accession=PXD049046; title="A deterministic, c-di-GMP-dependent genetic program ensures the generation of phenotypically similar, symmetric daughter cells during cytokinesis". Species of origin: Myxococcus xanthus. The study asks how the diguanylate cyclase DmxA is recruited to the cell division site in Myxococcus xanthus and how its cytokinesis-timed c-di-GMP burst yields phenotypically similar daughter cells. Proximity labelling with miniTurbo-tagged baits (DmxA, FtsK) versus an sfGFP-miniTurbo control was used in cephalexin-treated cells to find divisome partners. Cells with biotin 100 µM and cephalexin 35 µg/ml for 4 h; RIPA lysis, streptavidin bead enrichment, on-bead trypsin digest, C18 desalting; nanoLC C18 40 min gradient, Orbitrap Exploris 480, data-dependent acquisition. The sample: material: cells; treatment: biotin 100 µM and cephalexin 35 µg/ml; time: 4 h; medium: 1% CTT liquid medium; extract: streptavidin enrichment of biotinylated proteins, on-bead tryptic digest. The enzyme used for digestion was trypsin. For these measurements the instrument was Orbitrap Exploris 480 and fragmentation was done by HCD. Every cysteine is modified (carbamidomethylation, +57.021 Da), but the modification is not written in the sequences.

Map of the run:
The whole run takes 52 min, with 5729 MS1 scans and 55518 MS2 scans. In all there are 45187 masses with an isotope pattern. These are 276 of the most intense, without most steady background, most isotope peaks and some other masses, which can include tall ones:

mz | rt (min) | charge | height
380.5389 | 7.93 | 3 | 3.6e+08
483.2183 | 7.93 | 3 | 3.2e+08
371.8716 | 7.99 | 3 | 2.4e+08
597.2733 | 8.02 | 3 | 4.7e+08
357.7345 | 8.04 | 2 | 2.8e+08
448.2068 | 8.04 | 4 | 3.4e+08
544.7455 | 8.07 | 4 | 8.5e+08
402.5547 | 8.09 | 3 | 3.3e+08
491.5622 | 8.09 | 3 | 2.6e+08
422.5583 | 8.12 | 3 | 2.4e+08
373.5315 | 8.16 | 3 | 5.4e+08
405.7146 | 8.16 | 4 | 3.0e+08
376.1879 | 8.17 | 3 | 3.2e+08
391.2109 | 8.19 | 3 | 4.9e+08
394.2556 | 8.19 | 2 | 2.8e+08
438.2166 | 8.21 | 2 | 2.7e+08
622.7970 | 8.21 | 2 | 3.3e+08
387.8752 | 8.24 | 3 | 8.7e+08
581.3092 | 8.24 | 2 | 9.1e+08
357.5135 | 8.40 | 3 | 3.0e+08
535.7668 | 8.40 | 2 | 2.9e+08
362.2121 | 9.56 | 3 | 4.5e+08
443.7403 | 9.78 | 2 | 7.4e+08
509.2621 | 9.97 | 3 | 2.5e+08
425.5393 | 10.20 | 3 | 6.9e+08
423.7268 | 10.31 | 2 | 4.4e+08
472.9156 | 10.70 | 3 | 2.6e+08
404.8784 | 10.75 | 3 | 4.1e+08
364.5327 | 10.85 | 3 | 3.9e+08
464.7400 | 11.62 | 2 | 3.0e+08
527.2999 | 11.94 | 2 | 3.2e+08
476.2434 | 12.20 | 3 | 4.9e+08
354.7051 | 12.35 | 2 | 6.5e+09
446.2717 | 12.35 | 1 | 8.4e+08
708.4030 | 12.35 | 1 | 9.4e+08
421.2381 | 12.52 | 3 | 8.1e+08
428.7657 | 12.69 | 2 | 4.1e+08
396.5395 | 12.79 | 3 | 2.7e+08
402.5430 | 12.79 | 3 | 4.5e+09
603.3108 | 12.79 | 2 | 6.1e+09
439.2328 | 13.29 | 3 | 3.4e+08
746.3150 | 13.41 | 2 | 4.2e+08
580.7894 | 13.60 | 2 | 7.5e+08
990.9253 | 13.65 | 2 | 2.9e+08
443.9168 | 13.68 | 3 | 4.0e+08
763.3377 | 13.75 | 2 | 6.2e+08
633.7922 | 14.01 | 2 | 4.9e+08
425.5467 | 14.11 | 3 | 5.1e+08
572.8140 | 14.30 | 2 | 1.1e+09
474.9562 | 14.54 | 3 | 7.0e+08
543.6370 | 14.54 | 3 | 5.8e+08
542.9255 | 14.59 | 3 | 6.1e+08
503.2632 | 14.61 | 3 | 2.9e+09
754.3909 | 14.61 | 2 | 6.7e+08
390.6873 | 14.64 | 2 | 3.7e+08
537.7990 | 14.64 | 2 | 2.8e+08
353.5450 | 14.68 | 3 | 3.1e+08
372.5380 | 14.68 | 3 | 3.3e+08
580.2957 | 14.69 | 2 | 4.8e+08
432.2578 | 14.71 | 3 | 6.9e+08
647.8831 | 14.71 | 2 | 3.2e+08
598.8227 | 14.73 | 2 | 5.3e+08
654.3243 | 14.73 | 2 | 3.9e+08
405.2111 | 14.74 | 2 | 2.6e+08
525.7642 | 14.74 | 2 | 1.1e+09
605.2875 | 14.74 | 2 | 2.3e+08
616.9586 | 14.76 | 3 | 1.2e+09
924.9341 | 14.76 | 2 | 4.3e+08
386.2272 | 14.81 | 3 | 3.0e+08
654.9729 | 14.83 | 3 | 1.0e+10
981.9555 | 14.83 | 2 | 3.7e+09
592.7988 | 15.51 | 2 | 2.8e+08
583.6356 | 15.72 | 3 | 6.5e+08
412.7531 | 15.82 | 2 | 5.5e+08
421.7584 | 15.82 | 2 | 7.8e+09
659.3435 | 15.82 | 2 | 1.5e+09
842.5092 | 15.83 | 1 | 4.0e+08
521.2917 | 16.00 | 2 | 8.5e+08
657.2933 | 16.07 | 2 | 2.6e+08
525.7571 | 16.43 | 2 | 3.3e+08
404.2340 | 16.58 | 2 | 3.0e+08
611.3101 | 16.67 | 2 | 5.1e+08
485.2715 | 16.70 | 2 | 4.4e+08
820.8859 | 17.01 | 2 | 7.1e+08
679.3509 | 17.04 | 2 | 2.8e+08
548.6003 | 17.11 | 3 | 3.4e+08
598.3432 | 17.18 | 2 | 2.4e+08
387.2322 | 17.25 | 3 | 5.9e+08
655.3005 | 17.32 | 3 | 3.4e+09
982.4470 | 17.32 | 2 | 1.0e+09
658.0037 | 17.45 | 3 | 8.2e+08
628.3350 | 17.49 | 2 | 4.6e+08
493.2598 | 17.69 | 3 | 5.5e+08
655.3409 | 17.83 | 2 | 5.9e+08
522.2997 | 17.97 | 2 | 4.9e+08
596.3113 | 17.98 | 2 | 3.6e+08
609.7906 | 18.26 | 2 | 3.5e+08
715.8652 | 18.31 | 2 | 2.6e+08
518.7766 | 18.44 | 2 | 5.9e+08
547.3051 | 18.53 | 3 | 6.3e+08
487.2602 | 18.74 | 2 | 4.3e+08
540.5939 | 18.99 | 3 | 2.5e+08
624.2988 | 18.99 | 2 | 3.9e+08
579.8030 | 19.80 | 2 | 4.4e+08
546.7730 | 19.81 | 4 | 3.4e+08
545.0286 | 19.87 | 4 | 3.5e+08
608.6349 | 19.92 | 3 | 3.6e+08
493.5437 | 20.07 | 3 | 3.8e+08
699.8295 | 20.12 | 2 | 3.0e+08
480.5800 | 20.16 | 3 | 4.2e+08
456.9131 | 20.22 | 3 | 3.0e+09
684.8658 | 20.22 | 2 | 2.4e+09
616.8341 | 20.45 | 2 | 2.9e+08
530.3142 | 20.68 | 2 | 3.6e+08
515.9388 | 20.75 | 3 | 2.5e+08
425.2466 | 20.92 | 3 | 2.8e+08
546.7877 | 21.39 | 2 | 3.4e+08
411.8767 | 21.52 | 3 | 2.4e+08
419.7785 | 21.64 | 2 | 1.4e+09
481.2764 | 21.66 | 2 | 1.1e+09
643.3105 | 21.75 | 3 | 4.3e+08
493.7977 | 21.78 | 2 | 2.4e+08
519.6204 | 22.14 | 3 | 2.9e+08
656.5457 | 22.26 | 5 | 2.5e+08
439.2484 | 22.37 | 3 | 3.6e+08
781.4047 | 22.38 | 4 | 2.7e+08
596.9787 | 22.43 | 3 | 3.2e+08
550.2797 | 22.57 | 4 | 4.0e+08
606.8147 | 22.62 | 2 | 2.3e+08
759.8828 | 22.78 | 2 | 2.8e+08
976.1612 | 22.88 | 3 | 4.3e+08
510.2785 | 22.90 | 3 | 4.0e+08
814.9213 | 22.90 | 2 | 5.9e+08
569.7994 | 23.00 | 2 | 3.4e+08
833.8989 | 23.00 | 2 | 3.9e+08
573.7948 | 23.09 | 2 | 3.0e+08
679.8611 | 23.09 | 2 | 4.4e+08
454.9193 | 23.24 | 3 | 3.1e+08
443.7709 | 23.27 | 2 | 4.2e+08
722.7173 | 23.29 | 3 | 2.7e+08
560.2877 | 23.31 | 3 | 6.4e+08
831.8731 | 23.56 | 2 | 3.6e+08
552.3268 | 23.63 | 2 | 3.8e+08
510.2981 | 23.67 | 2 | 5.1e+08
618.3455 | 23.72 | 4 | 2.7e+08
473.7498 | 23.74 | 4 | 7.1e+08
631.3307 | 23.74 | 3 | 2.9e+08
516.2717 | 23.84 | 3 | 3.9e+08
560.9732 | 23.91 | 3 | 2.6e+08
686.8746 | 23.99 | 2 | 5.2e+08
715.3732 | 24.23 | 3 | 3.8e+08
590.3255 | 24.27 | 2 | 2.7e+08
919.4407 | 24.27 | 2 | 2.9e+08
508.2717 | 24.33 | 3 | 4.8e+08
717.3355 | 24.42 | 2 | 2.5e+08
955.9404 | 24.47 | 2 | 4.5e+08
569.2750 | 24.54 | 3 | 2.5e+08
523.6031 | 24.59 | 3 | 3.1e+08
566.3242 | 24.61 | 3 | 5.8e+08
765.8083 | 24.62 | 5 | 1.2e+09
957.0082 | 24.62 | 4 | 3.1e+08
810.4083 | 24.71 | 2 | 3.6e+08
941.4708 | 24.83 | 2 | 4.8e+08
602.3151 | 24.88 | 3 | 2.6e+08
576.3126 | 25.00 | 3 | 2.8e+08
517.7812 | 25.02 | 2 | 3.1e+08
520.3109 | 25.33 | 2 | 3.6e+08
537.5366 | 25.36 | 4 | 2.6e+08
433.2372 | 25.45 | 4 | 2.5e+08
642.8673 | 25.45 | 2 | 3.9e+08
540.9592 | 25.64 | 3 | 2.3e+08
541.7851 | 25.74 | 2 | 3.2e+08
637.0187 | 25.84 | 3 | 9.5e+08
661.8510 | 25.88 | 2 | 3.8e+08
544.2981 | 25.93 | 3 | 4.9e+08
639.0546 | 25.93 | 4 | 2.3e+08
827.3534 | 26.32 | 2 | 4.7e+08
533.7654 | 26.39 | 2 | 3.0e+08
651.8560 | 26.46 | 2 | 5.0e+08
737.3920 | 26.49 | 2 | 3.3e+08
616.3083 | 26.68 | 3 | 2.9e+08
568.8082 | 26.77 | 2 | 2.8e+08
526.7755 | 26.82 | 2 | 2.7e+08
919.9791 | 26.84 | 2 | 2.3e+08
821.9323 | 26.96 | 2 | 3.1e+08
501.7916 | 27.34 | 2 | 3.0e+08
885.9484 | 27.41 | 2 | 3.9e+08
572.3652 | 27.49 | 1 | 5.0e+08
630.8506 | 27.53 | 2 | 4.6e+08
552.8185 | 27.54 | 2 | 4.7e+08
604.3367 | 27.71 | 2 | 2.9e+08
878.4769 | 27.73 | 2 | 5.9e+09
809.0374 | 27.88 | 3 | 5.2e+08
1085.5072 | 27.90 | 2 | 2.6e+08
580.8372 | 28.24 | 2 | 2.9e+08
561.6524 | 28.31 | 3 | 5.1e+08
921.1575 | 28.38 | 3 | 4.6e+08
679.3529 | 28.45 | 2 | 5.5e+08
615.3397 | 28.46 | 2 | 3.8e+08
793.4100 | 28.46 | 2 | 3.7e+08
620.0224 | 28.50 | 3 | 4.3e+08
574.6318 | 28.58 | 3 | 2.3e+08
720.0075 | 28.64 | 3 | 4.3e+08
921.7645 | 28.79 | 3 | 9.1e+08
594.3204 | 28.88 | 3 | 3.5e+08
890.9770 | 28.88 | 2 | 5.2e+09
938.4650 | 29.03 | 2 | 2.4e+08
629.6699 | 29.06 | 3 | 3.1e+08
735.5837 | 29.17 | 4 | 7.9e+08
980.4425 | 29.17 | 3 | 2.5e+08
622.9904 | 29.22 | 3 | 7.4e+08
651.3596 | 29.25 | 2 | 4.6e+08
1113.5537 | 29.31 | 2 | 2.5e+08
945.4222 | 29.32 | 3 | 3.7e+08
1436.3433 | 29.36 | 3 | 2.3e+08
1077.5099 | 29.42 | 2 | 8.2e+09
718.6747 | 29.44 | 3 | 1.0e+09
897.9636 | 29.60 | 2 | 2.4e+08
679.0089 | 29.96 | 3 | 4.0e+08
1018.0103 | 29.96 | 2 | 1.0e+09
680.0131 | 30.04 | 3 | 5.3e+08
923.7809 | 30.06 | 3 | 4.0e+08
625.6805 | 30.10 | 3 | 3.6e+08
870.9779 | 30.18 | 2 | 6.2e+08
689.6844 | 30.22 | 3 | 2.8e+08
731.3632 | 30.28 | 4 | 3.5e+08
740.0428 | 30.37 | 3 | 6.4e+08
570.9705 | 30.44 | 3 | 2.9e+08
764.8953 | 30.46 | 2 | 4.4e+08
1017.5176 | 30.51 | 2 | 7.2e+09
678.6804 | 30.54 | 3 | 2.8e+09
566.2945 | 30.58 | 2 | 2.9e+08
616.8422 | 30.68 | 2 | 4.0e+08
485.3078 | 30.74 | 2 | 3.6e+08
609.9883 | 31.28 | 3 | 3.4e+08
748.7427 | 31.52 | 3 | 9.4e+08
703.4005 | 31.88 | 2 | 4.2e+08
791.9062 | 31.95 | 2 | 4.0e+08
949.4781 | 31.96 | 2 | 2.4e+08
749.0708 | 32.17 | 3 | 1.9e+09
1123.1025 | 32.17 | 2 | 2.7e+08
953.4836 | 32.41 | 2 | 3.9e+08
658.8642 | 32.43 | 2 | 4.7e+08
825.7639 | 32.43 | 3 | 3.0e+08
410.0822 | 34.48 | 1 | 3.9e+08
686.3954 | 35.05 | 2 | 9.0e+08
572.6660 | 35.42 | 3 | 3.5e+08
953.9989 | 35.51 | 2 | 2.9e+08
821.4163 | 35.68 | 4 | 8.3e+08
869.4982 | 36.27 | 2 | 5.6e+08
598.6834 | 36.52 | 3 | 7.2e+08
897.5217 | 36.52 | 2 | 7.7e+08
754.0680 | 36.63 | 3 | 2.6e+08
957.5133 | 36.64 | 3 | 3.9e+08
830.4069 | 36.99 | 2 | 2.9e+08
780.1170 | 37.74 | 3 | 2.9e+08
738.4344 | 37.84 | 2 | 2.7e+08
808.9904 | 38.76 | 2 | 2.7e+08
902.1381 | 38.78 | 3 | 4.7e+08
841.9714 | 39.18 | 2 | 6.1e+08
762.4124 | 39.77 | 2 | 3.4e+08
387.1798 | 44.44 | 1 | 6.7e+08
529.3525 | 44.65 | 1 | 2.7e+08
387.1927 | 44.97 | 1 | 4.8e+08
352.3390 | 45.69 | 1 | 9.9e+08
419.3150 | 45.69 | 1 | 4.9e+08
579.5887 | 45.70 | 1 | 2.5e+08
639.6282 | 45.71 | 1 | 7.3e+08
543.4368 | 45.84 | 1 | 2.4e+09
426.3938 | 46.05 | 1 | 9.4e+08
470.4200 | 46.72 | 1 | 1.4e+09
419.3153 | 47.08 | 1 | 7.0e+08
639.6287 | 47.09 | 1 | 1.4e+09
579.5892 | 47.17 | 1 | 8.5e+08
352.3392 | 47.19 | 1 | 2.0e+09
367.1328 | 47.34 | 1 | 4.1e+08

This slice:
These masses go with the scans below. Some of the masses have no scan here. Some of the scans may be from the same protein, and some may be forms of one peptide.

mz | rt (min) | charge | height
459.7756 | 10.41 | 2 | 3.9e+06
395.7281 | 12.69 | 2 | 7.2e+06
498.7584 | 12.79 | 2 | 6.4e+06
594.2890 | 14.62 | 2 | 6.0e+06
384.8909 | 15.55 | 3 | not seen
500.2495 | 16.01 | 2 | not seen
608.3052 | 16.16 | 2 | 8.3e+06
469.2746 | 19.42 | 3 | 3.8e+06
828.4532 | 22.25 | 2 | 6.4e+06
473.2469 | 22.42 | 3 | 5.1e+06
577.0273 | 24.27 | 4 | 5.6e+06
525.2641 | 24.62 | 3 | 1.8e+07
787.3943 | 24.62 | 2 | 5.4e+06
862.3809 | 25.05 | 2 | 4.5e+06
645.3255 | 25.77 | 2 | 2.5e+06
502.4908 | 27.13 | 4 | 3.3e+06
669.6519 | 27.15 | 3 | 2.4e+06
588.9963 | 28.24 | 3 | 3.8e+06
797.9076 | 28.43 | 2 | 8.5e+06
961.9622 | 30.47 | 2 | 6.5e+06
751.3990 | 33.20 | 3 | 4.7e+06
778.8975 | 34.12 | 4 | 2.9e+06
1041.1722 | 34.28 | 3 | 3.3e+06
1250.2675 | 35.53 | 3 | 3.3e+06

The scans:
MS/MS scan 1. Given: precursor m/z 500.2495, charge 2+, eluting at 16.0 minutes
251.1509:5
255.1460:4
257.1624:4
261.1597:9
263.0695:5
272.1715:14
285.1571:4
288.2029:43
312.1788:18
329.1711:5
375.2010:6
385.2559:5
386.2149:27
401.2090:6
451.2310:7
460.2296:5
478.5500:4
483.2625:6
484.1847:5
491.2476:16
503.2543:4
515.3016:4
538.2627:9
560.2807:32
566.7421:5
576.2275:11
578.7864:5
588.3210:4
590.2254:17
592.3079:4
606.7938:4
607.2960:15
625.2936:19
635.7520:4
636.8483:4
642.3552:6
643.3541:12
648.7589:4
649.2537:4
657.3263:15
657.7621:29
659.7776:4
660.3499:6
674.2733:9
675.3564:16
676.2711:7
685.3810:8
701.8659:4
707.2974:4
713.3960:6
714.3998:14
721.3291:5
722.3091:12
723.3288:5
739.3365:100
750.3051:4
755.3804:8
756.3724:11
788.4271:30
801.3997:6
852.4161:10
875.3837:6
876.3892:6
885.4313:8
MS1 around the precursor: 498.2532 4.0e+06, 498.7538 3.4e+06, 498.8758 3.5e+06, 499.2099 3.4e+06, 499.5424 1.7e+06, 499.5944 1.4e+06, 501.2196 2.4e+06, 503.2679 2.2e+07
Matched peaks: y3 at 451.23, y4 at 538.26, y5 at 625.29, y6 at 739.34, y7 at 852.42, b2 at 261.16, b3 at 375.20, y6-H2O at 721.33, y6-NH3 at 722.31, prec-H2O++ at 491.25
ID: FINSSFER
ID confidence: 99%

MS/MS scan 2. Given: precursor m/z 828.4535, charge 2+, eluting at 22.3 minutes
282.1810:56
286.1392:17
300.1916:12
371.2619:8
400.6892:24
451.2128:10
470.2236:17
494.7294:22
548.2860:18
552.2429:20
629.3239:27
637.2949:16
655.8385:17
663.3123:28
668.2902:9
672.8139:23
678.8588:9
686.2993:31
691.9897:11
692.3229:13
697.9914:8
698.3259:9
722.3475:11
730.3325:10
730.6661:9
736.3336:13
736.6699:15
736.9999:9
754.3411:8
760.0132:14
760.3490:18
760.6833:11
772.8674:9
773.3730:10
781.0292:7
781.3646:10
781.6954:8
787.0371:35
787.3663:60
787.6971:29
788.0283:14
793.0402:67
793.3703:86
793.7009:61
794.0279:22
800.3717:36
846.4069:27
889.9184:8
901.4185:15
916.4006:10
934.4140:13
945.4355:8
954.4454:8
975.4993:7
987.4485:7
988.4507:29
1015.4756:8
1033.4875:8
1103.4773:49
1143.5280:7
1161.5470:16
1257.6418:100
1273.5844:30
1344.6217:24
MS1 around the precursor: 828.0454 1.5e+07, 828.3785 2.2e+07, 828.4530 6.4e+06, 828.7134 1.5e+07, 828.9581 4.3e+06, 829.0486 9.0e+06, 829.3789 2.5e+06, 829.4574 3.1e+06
Matched peaks: y12 at 1257.64, y12++ at 629.32, y13++ at 678.86, b3 at 300.19, b3-H2O at 282.18
ID: VTVVPANTSAEEVLAR
ID confidence: 60%
Other contenders: other, probability 40%

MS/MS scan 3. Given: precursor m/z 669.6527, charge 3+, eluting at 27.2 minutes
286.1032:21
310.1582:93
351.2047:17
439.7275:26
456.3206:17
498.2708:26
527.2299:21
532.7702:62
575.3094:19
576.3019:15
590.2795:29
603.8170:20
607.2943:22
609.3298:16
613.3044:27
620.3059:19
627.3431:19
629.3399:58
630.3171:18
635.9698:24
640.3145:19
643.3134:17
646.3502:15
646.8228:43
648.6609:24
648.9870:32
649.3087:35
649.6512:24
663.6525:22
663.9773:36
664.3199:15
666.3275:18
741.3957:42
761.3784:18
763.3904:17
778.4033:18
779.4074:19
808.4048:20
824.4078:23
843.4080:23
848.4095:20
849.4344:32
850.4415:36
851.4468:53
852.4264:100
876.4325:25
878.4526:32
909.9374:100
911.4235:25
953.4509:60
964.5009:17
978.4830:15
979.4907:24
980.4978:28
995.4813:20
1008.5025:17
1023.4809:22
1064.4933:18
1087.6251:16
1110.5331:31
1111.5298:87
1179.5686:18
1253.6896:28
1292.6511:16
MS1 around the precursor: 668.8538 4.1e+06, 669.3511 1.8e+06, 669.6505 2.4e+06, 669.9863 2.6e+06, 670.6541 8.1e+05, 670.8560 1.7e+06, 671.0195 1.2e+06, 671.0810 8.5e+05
Matched peaks: y3 at 351.20, y4 at 498.27, y5 at 613.30, y6 at 741.40, y7 at 878.45, y7++ at 439.73, y8++ at 532.77, y9 at 1179.57, y9++ at 590.28, y10 at 1292.65, y10++ at 646.82, y12++ at 852.43, y13++ at 909.94, y14++ at 953.45, y14+++ at 635.97, y12-H2O++ at 843.41, b3-H2O at 286.10, prec-H2O+++ at 663.65, prec-NH3+++ at 663.98, int. DGK[+226.0776] at 527.23, int. DGK[+226.0776]I at 640.31
ID: TSDGK[+226.0776]IDWHKDFFGK
ID confidence: 90%

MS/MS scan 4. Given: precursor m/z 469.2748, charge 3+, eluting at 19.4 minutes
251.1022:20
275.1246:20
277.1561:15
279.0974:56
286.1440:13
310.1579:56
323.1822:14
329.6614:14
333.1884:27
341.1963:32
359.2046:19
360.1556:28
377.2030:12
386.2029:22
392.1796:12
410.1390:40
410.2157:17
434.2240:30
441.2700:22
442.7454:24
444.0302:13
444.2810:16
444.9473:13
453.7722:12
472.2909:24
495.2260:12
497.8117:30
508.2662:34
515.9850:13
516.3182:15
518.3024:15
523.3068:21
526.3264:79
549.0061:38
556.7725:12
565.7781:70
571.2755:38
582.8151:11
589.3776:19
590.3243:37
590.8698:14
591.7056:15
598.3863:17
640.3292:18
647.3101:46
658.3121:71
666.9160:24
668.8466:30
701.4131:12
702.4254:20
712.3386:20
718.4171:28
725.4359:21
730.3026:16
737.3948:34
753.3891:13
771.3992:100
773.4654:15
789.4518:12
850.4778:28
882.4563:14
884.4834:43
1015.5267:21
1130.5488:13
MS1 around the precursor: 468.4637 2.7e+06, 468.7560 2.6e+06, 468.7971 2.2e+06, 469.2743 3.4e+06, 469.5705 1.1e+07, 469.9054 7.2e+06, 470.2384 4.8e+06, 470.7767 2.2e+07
Matched peaks: y3 at 359.20, y4 at 472.29, y7 at 725.44, y8++ at 441.27, y9++ at 497.81, y10++ at 526.33, b4++ at 341.20, b3-NH3 at 508.27
ID: K[+226.0776]GIRPGVISPR
ID confidence: 90%

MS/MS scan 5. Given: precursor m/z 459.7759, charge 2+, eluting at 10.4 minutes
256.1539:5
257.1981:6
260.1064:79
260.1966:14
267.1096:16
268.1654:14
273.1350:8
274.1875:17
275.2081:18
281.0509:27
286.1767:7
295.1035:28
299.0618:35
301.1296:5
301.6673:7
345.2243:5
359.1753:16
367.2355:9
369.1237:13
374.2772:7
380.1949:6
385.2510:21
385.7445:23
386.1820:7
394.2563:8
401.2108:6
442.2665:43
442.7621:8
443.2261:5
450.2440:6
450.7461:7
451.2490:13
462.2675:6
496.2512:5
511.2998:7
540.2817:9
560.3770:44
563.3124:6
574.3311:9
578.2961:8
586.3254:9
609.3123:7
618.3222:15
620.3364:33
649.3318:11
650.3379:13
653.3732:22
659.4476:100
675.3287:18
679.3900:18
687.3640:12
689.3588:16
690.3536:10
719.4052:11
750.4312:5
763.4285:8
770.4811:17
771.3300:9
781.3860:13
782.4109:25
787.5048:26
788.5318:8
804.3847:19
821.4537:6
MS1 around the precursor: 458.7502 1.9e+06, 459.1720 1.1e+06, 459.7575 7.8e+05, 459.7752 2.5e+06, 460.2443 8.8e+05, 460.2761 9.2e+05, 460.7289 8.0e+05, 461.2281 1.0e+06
Matched peaks: y2 at 275.21, y3 at 374.28, y5 at 560.38, y6 at 659.45, y7 at 787.50, y7++ at 394.26, b2 at 260.11, b3 at 359.18, y2-H2O at 257.20, y7-NH3 at 770.48, y7-H2O++ at 385.25, y7-NH3++ at 385.74, int. VVS-H2O at 268.17, int. VVS at 286.18
ID: MQVVSVKK
ID confidence: 99%

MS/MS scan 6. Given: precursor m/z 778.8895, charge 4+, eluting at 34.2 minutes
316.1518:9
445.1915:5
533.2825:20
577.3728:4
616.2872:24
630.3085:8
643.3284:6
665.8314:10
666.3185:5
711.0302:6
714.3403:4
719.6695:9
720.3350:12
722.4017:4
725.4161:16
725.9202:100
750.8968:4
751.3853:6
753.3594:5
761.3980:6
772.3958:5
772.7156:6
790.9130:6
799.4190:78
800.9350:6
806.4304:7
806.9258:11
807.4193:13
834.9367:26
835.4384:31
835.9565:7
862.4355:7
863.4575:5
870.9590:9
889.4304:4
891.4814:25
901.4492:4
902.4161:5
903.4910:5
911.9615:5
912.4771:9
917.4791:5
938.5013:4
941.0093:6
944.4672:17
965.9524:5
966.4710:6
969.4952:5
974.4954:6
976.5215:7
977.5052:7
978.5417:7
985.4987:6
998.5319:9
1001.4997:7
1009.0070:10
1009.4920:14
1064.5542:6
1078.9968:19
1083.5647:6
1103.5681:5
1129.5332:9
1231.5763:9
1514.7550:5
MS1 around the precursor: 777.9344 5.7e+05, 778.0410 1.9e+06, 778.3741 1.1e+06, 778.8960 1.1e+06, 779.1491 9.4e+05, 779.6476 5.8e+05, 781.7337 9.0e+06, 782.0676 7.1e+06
Matched peaks: y14++ at 750.90, y15++ at 799.42, y15+++ at 533.28, y16++ at 834.94, y17++ at 891.48, y18++ at 941.01, y19++ at 998.53, b10 at 985.50, b12 at 1231.58, b12++ at 616.29, b13++ at 665.83, b15 at 1514.76, y15-NH3++ at 790.91, y16++ isotope at 835.44
ID: LNDDGKTVAAMDVLAPGIGEIIGGSQREER at M+1
ID confidence: 50%
Other contenders: other, probability 50%

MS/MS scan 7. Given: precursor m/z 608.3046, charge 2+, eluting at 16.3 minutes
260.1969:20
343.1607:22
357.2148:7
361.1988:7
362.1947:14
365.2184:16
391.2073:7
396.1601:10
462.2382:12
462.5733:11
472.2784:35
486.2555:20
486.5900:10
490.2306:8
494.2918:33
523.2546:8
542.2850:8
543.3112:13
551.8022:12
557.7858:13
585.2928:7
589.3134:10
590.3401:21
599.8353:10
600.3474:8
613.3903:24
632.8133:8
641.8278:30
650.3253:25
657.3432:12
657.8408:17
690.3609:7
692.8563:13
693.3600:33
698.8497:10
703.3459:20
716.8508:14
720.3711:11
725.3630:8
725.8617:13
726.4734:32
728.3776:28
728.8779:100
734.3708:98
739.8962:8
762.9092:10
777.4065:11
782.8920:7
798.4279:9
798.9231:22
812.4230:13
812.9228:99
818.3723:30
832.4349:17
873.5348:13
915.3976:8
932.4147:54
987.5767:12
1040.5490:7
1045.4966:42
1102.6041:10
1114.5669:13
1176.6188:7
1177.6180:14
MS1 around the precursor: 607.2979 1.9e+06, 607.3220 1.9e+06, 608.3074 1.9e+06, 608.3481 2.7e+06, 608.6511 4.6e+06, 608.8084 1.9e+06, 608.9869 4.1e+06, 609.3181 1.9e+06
Matched peaks: y2 at 260.20, y4 at 472.28, y5 at 543.31, y6 at 703.35, y7 at 818.37, y8 at 932.41, y9 at 1045.50, y9++ at 523.25, y3-H2O at 357.21, y8-NH3 at 915.40
ID: AVLNDCAPDLK
ID confidence: 99%
Likely also present: LDNFINRPVK (2+), giving b3 at 343.16, b4 at 490.23, y7 at 873.53, y8 at 987.58, y9 at 1102.60

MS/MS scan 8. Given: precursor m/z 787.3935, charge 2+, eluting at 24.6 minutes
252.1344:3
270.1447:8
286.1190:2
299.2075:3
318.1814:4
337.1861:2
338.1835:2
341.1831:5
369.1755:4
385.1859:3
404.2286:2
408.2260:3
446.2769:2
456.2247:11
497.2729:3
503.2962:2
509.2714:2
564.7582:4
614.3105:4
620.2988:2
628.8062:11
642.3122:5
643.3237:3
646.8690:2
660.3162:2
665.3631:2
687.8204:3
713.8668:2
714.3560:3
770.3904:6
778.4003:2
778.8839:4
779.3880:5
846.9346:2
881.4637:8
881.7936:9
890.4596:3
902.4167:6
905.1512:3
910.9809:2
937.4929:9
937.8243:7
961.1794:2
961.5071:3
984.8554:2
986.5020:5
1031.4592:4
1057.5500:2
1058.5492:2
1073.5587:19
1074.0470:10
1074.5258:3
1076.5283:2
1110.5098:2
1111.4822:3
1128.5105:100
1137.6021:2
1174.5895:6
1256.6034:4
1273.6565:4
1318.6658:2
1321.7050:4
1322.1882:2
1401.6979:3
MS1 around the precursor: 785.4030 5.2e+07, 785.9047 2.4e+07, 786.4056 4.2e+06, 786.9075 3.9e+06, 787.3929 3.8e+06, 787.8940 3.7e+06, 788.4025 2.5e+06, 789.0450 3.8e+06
Matched peaks: y2 at 338.18, y6 at 902.42, y7 at 1031.46, y8 at 1128.51, y8++ at 564.76, y9 at 1256.60, y9++ at 628.81, y11++ at 713.87, b3 at 318.18, b4 at 446.28, y8-H2O at 1110.51, y8-NH3 at 1111.48, y9-NH3++ at 620.30, prec-NH3++ at 778.88, int. GLK at 299.21, prec-NH3++ isotope at 779.39
ID: FGLKPESYQWYR
ID confidence: 99%

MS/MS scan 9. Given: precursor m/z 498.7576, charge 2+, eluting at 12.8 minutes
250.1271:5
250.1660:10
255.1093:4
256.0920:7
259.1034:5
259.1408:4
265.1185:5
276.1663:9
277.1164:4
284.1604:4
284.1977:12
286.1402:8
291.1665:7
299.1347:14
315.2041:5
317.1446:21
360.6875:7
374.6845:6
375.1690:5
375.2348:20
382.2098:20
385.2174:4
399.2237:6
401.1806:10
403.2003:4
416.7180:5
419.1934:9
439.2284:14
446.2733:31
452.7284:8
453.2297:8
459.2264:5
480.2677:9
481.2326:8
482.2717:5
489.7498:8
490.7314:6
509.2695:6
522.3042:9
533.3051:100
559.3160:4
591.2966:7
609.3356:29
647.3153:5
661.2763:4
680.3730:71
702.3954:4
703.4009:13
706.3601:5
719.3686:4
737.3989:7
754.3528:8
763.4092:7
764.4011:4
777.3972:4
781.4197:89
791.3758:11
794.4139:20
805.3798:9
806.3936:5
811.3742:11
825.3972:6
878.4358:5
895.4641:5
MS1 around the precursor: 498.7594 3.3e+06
Matched peaks: y2 at 276.17, y3 at 375.23, y4 at 446.27, y5 at 533.31, y6 at 680.37, y7 at 781.42, y8 at 895.46, b3 at 317.14, y2-NH3 at 259.14, y7-H2O at 763.41, y7-NH3 at 764.40, y7-H2O++ at 382.21, y8-NH3 at 878.44, y8-H2O++ at 439.23, b3-H2O at 299.13, b8-NH3 at 805.38, prec-H2O++ at 489.75
ID: TNTFSAVTR
ID confidence: 99%
Likely also present: SDGQSFTVR (2+), giving y4 at 522.30, y5 at 609.34, y6 at 737.40, y7 at 794.41

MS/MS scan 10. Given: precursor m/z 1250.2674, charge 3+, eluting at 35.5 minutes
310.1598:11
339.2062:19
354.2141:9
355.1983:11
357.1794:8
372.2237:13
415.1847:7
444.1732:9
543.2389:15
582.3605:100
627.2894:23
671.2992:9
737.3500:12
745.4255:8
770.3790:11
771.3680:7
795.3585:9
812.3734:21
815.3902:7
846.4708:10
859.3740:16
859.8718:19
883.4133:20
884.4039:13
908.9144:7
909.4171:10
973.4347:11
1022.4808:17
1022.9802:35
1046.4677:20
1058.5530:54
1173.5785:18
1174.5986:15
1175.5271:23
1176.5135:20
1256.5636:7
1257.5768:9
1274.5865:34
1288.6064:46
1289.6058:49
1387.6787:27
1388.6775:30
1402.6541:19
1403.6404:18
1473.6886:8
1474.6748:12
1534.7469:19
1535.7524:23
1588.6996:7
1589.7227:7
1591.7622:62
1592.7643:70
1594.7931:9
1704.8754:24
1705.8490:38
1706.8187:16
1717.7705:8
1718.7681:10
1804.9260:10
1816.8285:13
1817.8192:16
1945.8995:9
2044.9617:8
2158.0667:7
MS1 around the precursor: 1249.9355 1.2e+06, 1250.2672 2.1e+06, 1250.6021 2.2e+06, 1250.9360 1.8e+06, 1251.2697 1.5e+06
Matched peaks: y3 at 372.22, y5 at 582.36, y6 at 745.43, y7 at 846.47, y9 at 1058.55, y10 at 1173.58, y11 at 1288.61, y12 at 1387.68, y13 at 1534.75, y14 at 1591.76, y15 at 1704.88, b4 at 627.29, b6 at 812.37, b7 at 883.41, b8 at 1046.47, b9 at 1175.53, b10 at 1274.59, b11 at 1402.65, b12 at 1473.69, b12++ at 737.35, b13 at 1588.70, b14 at 1717.77, b14++ at 859.37, b15 at 1816.83, b15++ at 908.91, b17++ at 1022.48, y3-H2O at 354.21, y3-NH3 at 355.20, b6-NH3 at 795.36, b10-H2O at 1256.56, b10-NH3 at 1257.58, int. PIQ at 339.21, int. EVQ at 357.18, int. ADEV at 415.18, int. QADE at 444.17, b14++ isotope at 859.87, b15++ isotope at 909.42, b17++ isotope at 1022.98, y11 isotope at 1289.61, y12 isotope at 1388.68, y13 isotope at 1535.75, y14 isotope at 1592.76, b14 isotope at 1718.77, b15 isotope at 1817.82
ID: SQGK[+226.0776]GQAYEVQADEVQVLGFVDDPDTYPIQPK at M+1
ID confidence: 90%

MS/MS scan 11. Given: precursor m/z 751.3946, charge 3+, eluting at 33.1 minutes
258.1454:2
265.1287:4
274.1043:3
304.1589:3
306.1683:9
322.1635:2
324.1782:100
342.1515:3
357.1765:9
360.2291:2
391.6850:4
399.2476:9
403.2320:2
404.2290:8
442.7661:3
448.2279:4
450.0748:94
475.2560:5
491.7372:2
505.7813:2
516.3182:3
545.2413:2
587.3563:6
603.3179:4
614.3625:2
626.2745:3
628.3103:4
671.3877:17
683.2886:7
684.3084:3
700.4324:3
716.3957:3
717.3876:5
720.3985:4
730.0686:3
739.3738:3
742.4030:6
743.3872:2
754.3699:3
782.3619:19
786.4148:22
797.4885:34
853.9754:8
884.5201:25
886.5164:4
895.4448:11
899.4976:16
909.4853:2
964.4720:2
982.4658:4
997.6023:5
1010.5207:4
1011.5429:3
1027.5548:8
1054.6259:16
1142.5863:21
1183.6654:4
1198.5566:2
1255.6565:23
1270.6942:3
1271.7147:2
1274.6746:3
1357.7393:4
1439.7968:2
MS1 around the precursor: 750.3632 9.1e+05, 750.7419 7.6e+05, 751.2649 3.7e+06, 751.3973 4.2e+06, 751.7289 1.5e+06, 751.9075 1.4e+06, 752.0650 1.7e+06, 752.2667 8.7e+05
Matched peaks: y2 at 304.16, y3 at 403.23, y4 at 516.32, y5 at 587.36, y6 at 700.43, y7 at 797.49, y7++ at 399.25, y8 at 884.52, y8++ at 442.77, y9 at 997.60, y10 at 1054.63, y11 at 1183.67, y12 at 1270.69, y13 at 1357.74, b6 at 626.27, b7 at 683.29, b7++ at 342.15, b8 at 782.36, b8++ at 391.69, b9 at 895.44, b9++ at 448.23, b10 at 982.47, b10++ at 491.74, b12 at 1198.56, b10-H2O at 964.47, a8 at 754.37, int. GLS at 258.15, int. SEG at 274.10
ID: THGAQMGVISSEGLSPLALVER
ID confidence: 99%

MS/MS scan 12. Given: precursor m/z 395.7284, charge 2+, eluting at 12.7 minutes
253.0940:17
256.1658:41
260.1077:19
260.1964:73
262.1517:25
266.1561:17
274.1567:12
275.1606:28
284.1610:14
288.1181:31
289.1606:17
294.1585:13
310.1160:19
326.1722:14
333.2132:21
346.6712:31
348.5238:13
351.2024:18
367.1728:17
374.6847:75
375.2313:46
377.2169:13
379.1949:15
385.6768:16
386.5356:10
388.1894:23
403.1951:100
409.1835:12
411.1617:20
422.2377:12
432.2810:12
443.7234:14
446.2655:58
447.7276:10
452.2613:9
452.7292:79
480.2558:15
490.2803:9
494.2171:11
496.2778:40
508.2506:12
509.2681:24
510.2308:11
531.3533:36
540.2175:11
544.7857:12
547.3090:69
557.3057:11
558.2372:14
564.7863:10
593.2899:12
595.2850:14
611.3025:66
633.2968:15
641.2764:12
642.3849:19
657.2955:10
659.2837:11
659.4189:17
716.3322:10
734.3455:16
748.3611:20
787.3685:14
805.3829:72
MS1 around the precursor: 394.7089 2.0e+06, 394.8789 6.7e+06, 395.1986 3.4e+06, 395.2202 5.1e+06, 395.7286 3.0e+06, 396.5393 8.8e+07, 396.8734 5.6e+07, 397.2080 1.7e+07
Against scan 5, this peptide measures about 128.09 Da lighter. The peaks in common include scan 5's b2. Shifted by that mass: that scan's y5 to 432.28 (y4 here), y6 to 531.35 (y5 here), y7 to 659.42 (y6 here).
Matched peaks: y3 at 333.21, y4 at 432.28, y5 at 531.35, y6 at 659.42, b2 at 260.11, y6-NH3 at 642.38
ID: MQVVSVK
ID confidence: 65%
Other contenders: other, probability 35%

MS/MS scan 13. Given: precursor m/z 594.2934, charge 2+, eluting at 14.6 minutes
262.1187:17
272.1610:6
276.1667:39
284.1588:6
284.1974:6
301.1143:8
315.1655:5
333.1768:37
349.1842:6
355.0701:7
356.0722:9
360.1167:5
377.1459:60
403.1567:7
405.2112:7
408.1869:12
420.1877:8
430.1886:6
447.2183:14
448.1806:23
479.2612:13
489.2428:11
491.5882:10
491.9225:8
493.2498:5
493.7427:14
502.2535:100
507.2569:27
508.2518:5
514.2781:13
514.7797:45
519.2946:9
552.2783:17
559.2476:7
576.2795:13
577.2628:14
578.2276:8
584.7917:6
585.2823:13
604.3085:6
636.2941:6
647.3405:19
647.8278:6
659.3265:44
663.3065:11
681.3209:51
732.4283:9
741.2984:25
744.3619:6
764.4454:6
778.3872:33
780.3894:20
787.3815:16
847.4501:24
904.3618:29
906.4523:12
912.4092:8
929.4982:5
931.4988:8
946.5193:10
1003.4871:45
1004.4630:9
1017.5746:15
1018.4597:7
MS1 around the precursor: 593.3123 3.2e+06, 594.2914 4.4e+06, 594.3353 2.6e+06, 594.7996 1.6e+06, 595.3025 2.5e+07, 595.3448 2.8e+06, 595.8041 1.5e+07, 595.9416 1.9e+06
Matched peaks: y5 at 659.33, y6 at 787.38, b3 at 272.16, prec-H2O++ at 585.28
ID: ALSEQPSNWR
ID confidence: 90%

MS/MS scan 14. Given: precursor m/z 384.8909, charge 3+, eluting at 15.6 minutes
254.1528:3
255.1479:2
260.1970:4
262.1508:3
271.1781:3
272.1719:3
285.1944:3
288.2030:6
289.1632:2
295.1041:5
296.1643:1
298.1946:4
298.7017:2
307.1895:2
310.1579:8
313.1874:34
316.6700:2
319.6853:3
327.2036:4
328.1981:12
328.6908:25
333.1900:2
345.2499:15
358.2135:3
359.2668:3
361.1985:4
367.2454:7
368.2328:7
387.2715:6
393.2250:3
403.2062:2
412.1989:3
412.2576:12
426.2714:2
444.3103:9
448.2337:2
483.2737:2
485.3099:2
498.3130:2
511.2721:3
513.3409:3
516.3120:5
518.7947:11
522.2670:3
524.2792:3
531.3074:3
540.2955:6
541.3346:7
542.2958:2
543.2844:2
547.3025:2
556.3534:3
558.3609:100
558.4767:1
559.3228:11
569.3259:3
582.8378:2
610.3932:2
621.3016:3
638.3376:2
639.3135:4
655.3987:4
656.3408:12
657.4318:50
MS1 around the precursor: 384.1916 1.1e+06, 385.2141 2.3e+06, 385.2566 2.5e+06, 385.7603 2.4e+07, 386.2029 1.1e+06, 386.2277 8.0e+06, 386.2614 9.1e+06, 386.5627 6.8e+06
Matched peaks: y2 at 288.20, y3 at 387.27, y4 at 516.31, y5++ at 307.19, b2 at 483.27, b3 at 540.30, y2-NH3 at 271.18
ID: K[+226.0776]KGPEVLR
ID confidence: 35%
Other contenders: other, probability 65%

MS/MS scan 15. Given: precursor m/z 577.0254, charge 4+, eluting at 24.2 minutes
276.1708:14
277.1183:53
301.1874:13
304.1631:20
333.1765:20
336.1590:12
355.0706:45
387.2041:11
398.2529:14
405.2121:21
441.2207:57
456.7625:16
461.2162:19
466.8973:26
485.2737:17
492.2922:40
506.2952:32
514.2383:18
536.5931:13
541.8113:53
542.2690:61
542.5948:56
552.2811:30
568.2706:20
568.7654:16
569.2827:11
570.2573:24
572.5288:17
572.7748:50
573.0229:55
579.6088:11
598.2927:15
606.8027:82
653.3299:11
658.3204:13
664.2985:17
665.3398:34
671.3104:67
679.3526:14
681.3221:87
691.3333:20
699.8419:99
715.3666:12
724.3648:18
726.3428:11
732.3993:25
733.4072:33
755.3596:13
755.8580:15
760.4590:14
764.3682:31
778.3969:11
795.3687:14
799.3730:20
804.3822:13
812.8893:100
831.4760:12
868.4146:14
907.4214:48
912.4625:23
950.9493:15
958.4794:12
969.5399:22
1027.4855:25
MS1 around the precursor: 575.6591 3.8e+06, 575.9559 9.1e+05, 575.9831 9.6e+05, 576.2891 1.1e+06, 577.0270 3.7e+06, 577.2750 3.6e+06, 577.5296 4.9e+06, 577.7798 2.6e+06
Matched peaks: y2 at 304.16, y3 at 441.22, y4 at 570.26, y5 at 671.31, y5++ at 336.16, y6 at 799.37, y7 at 912.46, y8 at 1027.49, y8++ at 514.24, y10++ at 606.80, y11++ at 699.84, y11+++ at 466.90, y12++ at 764.37, y13++ at 812.89, y13+++ at 542.27, y15++ at 950.95, y17+++ at 726.34, b2 at 276.17, b3 at 405.21, b4 at 552.28, b5 at 681.32, b7 at 907.42, b14++ at 868.41, y4-NH3++ at 277.12, y9-H2O++ at 569.28, y10-NH3++ at 598.29, y11-NH3++ at 691.33, y12-H2O++ at 755.36, y12-NH3++ at 755.86, y13-NH3++ at 804.38, b3-H2O at 387.20, b5-NH3 at 664.30, a5 at 653.33, prec-H2O++++ at 572.53, prec-NH3++++ at 572.77, int. KDLQ at 485.27, prec-NH3++++ isotope at 573.02
ID: KFEFEPEWGKDLQTEHER
ID confidence: 99%

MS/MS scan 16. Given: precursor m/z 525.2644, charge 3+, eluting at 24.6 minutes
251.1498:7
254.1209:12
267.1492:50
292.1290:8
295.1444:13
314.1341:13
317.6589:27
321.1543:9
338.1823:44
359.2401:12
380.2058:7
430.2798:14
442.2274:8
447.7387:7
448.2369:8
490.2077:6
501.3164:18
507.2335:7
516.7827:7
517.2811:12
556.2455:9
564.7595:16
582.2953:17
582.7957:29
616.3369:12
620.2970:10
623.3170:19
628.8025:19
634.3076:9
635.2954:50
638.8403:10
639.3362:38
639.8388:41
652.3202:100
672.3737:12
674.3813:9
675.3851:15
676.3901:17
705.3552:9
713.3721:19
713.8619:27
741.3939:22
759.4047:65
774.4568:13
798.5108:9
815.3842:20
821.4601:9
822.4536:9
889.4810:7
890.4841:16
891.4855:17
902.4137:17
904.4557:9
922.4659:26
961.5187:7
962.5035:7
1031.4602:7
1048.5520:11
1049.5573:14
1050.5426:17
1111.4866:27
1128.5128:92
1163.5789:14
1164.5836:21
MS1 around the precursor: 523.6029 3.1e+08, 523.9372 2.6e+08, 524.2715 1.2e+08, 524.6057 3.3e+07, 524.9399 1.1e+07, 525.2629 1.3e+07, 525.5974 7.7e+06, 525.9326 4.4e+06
The same neutral mass as scan 8, at another charge and at about the same time. Shared peaks include scan 8's y2, y6, y7, y8, y8++, y9++ and y11++.
Matched peaks: y2 at 338.18, y4 at 652.32, y5 at 815.38, y6 at 902.41, y7 at 1031.46, y8 at 1128.51, y8++ at 564.76, y9++ at 628.80, y11++ at 713.86, b6 at 672.37, b7 at 759.40, b7++ at 380.21, b8 at 922.47, y2-NH3 at 321.15, y3-NH3 at 507.23, y3-NH3++ at 254.12, y4-H2O at 634.31, y4-NH3 at 635.30, y8-NH3 at 1111.49, y8-NH3++ at 556.25, y9-NH3++ at 620.30, b7-H2O at 741.39, b8-H2O at 904.46, int. YQ at 292.13, int. PES at 314.13, int. KPES at 442.23
ID: FGLKPESYQWYR
ID confidence: 99%

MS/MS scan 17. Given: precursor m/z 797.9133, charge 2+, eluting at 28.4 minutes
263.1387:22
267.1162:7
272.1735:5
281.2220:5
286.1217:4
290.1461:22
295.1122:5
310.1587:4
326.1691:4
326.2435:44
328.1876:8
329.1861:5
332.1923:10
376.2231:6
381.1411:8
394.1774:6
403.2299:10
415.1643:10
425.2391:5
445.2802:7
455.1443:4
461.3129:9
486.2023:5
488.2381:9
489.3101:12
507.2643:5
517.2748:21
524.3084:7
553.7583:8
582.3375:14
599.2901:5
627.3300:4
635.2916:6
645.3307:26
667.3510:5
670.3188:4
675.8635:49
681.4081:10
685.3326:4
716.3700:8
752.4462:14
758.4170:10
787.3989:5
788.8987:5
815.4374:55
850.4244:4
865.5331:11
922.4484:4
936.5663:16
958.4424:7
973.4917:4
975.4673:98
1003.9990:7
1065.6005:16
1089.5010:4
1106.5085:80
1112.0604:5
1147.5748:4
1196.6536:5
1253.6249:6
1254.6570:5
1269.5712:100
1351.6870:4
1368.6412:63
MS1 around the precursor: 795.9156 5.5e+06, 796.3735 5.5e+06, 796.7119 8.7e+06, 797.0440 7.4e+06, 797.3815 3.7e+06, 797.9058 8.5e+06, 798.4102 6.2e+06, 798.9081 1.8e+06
Matched peaks: y2 at 290.15, y3 at 403.23, y4 at 517.27, y5 at 645.33, y6 at 758.42, y7 at 815.44, y8 at 975.47, y8++ at 488.24, y9 at 1106.51, y9++ at 553.76, y10 at 1269.57, y10++ at 635.29, y11 at 1368.64, b3 at 326.24, b4 at 489.31, y8-NH3 at 958.44, a4 at 461.31, prec-H2O++ at 788.90, int. VY at 263.14, int. YM-CO at 267.12, int. YM at 295.11, int. IVY at 376.22, int. VYM at 394.18, int. YMC at 455.14, int. IVYM at 507.26
ID: LIVYMCGLQNIRD
ID confidence: 90%

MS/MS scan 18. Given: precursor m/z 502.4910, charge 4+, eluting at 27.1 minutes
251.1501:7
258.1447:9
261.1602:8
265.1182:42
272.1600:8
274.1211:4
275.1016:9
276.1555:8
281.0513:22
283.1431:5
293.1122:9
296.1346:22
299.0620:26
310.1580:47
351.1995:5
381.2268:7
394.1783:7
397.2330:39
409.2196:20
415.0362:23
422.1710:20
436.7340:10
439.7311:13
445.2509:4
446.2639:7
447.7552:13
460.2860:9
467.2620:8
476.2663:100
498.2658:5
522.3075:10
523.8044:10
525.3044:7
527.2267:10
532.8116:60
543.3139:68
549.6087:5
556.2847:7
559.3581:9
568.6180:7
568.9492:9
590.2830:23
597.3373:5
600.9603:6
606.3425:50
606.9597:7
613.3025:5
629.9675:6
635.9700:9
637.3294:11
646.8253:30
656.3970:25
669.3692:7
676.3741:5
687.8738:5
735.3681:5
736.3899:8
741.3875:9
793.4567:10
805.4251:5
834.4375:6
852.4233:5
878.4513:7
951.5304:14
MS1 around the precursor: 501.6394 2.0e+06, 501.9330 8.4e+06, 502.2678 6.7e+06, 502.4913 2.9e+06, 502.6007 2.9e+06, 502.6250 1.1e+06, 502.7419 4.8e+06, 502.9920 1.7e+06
Matched peaks: y3 at 351.20, y4 at 498.27, y5 at 613.30, y6 at 741.39, y7 at 878.45, y7++ at 439.73, y9++ at 590.28, y10++ at 646.83, y11+++ at 549.61, y12++ at 852.42, y12+++ at 568.62, y13+++ at 606.96, y14+++ at 635.97, y12+++ isotope at 568.95
ID: TSDGK[+226.0776]IDWHKDFFGK
ID confidence: 40%
Other contenders: other, probability 60%

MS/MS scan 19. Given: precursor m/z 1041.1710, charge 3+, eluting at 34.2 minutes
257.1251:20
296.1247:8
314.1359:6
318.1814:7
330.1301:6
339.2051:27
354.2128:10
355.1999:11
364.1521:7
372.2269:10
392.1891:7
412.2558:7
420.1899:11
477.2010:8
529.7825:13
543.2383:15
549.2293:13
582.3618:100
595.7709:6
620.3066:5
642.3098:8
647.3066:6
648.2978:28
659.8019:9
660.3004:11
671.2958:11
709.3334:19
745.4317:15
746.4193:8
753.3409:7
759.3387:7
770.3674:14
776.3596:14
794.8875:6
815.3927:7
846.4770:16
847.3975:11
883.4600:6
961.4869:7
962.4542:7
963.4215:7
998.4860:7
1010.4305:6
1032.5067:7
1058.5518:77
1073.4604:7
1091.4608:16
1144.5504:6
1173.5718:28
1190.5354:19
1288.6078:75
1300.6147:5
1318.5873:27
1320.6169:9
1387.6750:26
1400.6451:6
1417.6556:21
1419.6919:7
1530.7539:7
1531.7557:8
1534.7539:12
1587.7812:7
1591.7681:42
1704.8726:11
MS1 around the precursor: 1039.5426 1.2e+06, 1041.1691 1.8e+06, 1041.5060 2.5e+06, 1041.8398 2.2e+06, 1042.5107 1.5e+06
Matched peaks: y3 at 372.23, y5 at 582.36, y6 at 745.43, y7 at 846.48, y8 at 961.49, y9 at 1058.55, y9++ at 529.78, y10 at 1173.57, y11 at 1288.61, y12 at 1387.68, y13 at 1534.75, y14 at 1591.77, y15 at 1704.87, b3 at 257.13, b4 at 420.19, b5 at 549.23, b6 at 648.30, b7 at 776.36, b8 at 847.40, b10 at 1091.46, b11 at 1190.54, b12 at 1318.59, b13 at 1417.66, b14 at 1530.75, b15 at 1587.78, y3-H2O at 354.21, y3-NH3 at 355.20, b7-NH3 at 759.34, b10-H2O at 1073.46, b13-NH3 at 1400.65, a6 at 620.31, int. PDT-H2O at 296.12, int. PDT at 314.14, int. LGF at 318.18, int. VDD at 330.13, int. PIQ at 339.21, int. AYE at 364.15, int. FVDD at 477.20, b14 isotope at 1531.76
ID: GQAYEVQADEVQVLGFVDDPDTYPIQPK
ID confidence: 99%

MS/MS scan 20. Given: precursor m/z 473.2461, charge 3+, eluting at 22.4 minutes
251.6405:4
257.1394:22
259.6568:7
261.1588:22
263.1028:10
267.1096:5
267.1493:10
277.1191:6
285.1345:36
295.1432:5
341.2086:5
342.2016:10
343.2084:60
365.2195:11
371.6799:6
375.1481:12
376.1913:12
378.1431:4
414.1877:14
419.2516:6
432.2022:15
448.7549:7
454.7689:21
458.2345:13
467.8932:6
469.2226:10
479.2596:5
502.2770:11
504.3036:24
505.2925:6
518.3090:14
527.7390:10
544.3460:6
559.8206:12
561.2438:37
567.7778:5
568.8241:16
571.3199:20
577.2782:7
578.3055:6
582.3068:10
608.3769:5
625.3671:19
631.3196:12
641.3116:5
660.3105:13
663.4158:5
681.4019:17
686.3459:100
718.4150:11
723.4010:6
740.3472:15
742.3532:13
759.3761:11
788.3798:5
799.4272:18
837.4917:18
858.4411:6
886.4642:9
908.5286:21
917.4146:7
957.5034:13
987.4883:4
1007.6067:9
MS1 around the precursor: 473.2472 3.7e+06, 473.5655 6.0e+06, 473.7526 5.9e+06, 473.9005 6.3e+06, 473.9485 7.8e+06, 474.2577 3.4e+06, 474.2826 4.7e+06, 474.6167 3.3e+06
Matched peaks: y5 at 608.38, y6 at 723.40, y7 at 886.46, y8 at 957.50, y8++ at 479.26, b2 at 263.10
ID: FDVVAYDYGLKK
ID confidence: 90%
Likely also present: HFFEVQEHFAK (3+), giving b2 at 285.13, y3 at 365.22, b3 at 432.20, y4 at 502.28, b4 at 561.24, y5 at 631.32, b5 at 660.31, y6 at 759.38, y7 at 858.44, b7 at 917.41, y8 at 987.49

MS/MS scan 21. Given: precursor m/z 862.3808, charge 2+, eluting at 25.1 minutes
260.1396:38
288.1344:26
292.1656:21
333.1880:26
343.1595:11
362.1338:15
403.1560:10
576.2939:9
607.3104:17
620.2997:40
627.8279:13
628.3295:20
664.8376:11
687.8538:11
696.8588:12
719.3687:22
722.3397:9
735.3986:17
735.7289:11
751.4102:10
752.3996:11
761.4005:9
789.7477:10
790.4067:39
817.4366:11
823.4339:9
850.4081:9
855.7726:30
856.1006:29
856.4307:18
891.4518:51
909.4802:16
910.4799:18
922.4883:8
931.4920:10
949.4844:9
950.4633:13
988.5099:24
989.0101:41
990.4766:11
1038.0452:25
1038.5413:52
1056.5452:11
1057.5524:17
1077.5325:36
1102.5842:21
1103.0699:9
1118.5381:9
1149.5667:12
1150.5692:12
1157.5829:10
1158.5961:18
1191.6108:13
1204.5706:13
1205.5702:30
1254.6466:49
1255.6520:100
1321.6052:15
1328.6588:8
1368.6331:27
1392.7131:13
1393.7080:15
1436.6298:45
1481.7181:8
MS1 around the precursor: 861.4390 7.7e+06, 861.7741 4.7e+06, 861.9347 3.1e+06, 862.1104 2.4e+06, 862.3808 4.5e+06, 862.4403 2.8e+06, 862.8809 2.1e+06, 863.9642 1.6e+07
Matched peaks: y3 at 333.19, y6 at 620.30, y7 at 719.37, y8 at 790.41, y9 at 891.45, y10 at 1077.53, y12 at 1321.61, y13 at 1436.63, b2 at 288.13, a2 at 260.14
ID: TWDDEWTAVTADGTR
ID confidence: 99%
Likely also present: DTYKVDQVIQHPTFGTGYVSAVR (3+), giving b5 at 607.31, b6 at 722.34, y7 at 751.41, y9 at 909.48, y10 at 1056.55, y12 at 1254.65

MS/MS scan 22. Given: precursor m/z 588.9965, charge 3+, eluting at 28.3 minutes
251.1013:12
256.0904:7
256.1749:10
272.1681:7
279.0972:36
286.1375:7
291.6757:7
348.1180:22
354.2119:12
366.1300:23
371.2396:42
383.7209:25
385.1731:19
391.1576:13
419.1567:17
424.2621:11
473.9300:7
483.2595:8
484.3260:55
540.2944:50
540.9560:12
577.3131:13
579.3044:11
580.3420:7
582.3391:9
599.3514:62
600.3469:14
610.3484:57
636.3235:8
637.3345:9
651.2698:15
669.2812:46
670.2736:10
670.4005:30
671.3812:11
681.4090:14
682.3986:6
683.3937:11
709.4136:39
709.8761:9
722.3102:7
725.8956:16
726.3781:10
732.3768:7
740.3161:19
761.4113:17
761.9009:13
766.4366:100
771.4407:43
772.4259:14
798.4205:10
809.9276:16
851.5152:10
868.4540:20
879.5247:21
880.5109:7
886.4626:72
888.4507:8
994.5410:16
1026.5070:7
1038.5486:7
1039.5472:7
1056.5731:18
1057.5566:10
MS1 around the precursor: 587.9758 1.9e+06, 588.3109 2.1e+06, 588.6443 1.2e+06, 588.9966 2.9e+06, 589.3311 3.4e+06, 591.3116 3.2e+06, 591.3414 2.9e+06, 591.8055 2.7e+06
Matched peaks: y3 at 371.24, y4 at 484.33, y5 at 599.35, y6 at 670.40, y7 at 771.44, y8 at 886.46, y10 at 1056.57, b2 at 256.17, b4 at 424.26, b5 at 610.35, b6 at 709.41, b7 at 766.44, b7++ at 383.72, b8 at 879.52, b9 at 994.54, y3-NH3 at 354.21, y8-H2O at 868.45, y10-H2O at 1038.55, y10-NH3 at 1039.55, int. GID at 286.14
ID: VRPAWVGIDTADLPVR
ID confidence: 99%

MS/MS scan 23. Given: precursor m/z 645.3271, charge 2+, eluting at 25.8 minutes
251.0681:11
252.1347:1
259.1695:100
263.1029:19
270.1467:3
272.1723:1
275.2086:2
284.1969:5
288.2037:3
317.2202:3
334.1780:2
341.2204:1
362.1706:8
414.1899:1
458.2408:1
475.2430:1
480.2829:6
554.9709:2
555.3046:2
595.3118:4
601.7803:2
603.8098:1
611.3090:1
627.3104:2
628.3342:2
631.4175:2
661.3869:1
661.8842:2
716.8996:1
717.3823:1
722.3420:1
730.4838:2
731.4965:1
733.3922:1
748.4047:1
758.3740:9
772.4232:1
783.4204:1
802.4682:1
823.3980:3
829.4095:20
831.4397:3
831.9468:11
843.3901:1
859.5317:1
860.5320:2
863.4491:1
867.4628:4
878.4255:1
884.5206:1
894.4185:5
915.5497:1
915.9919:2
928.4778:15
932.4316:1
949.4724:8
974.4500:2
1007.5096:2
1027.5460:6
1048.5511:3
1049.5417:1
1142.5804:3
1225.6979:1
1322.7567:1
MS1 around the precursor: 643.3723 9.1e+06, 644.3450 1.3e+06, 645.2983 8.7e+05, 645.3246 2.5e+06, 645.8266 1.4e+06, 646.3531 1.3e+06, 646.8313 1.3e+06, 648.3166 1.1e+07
Relative to scan 20, the neutral mass is about 128.08 Da lighter. Shared peaks include that scan's b2. Moved by the same mass: that scan's y6 to 595.31 (y5 here), y7 to 758.37 (y6 here), y8 to 829.41 (y7 here).
Matched peaks: y3 at 317.22, y4 at 480.28, y5 at 595.31, y6 at 758.37, y7 at 829.41, y8 at 928.48, y9 at 1027.55, y10 at 1142.58, b2 at 263.10, b3 at 362.17, a3 at 334.18
ID: FDVVAYDYGLK
ID confidence: 99%

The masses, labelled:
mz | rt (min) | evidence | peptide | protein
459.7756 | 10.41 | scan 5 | MQVVSVKK | asnS
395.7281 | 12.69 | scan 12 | MQVVSVK (uncertain) | asnS, if the peptide is right
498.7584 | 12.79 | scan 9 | TNTFSAVTR | asnS
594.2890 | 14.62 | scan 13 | ALSEQPSNWR | carA
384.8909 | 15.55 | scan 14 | K[+226.0776]KGPEVLR (only a guess) | map, if the peptide is right
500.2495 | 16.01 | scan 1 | FINSSFER | asnS
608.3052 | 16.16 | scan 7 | AVLNDCAPDLK | asnS
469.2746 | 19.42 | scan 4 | K[+226.0776]GIRPGVISPR | map
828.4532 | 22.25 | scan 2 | VTVVPANTSAEEVLAR (uncertain) | carA, if the peptide is right
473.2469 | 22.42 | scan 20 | FDVVAYDYGLKK | carA
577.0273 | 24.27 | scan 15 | KFEFEPEWGKDLQTEHER | asnS
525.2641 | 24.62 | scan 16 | FGLKPESYQWYR | asnS
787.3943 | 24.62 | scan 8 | FGLKPESYQWYR | asnS
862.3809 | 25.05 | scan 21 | TWDDEWTAVTADGTR | map
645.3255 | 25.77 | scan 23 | FDVVAYDYGLK | carA
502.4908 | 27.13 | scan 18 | TSDGK[+226.0776]IDWHKDFFGK (only a guess) | asnS, if the peptide is right
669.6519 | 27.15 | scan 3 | TSDGK[+226.0776]IDWHKDFFGK | asnS
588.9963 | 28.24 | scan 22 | VRPAWVGIDTADLPVR | PDZ domain-containing protein (A0A7Y4MPG4)
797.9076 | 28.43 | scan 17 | LIVYMCGLQNIRD | asnS
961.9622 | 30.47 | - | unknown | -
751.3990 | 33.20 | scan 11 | THGAQMGVISSEGLSPLALVER | carA
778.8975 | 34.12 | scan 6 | LNDDGKTVAAMDVLAPGIGEIIGGSQREER at M+1 (uncertain) | asnS, if the peptide is right
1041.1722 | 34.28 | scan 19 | GQAYEVQADEVQVLGFVDDPDTYPIQPK | asnS
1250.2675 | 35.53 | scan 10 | SQGK[+226.0776]GQAYEVQADEVQVLGFVDDPDTYPIQPK at M+1 | asnS

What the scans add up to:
- Scans 1, 3, 5, 7, 8, 9, 10, 15, 16, 17 and 19: 10 peptides of Asparagine--tRNA ligase (asnS, Q1DA04). These scans cover residues 1-8, 83-114, 131-139, 190-204, 276-286, 303-310, 326-343, 410-421 and 441-453 of its 466 residues. Scans 6, 12 and 18 may belong here too.
- Scans 4 and 21: 2 peptides of Methionine aminopeptidase (map, Q1CWM6). These scans cover residues 50-60 and 296-310 of its 331 residues. Scan 14 may belong here too.
- Scans 11, 13, 20 and 23: 4 peptides of Carbamoyl phosphate synthase small chain (carA, Q1D6L7). These scans cover residues 84-93, 124-145 and 191-202 of its 374 residues. Scan 2 may belong here too.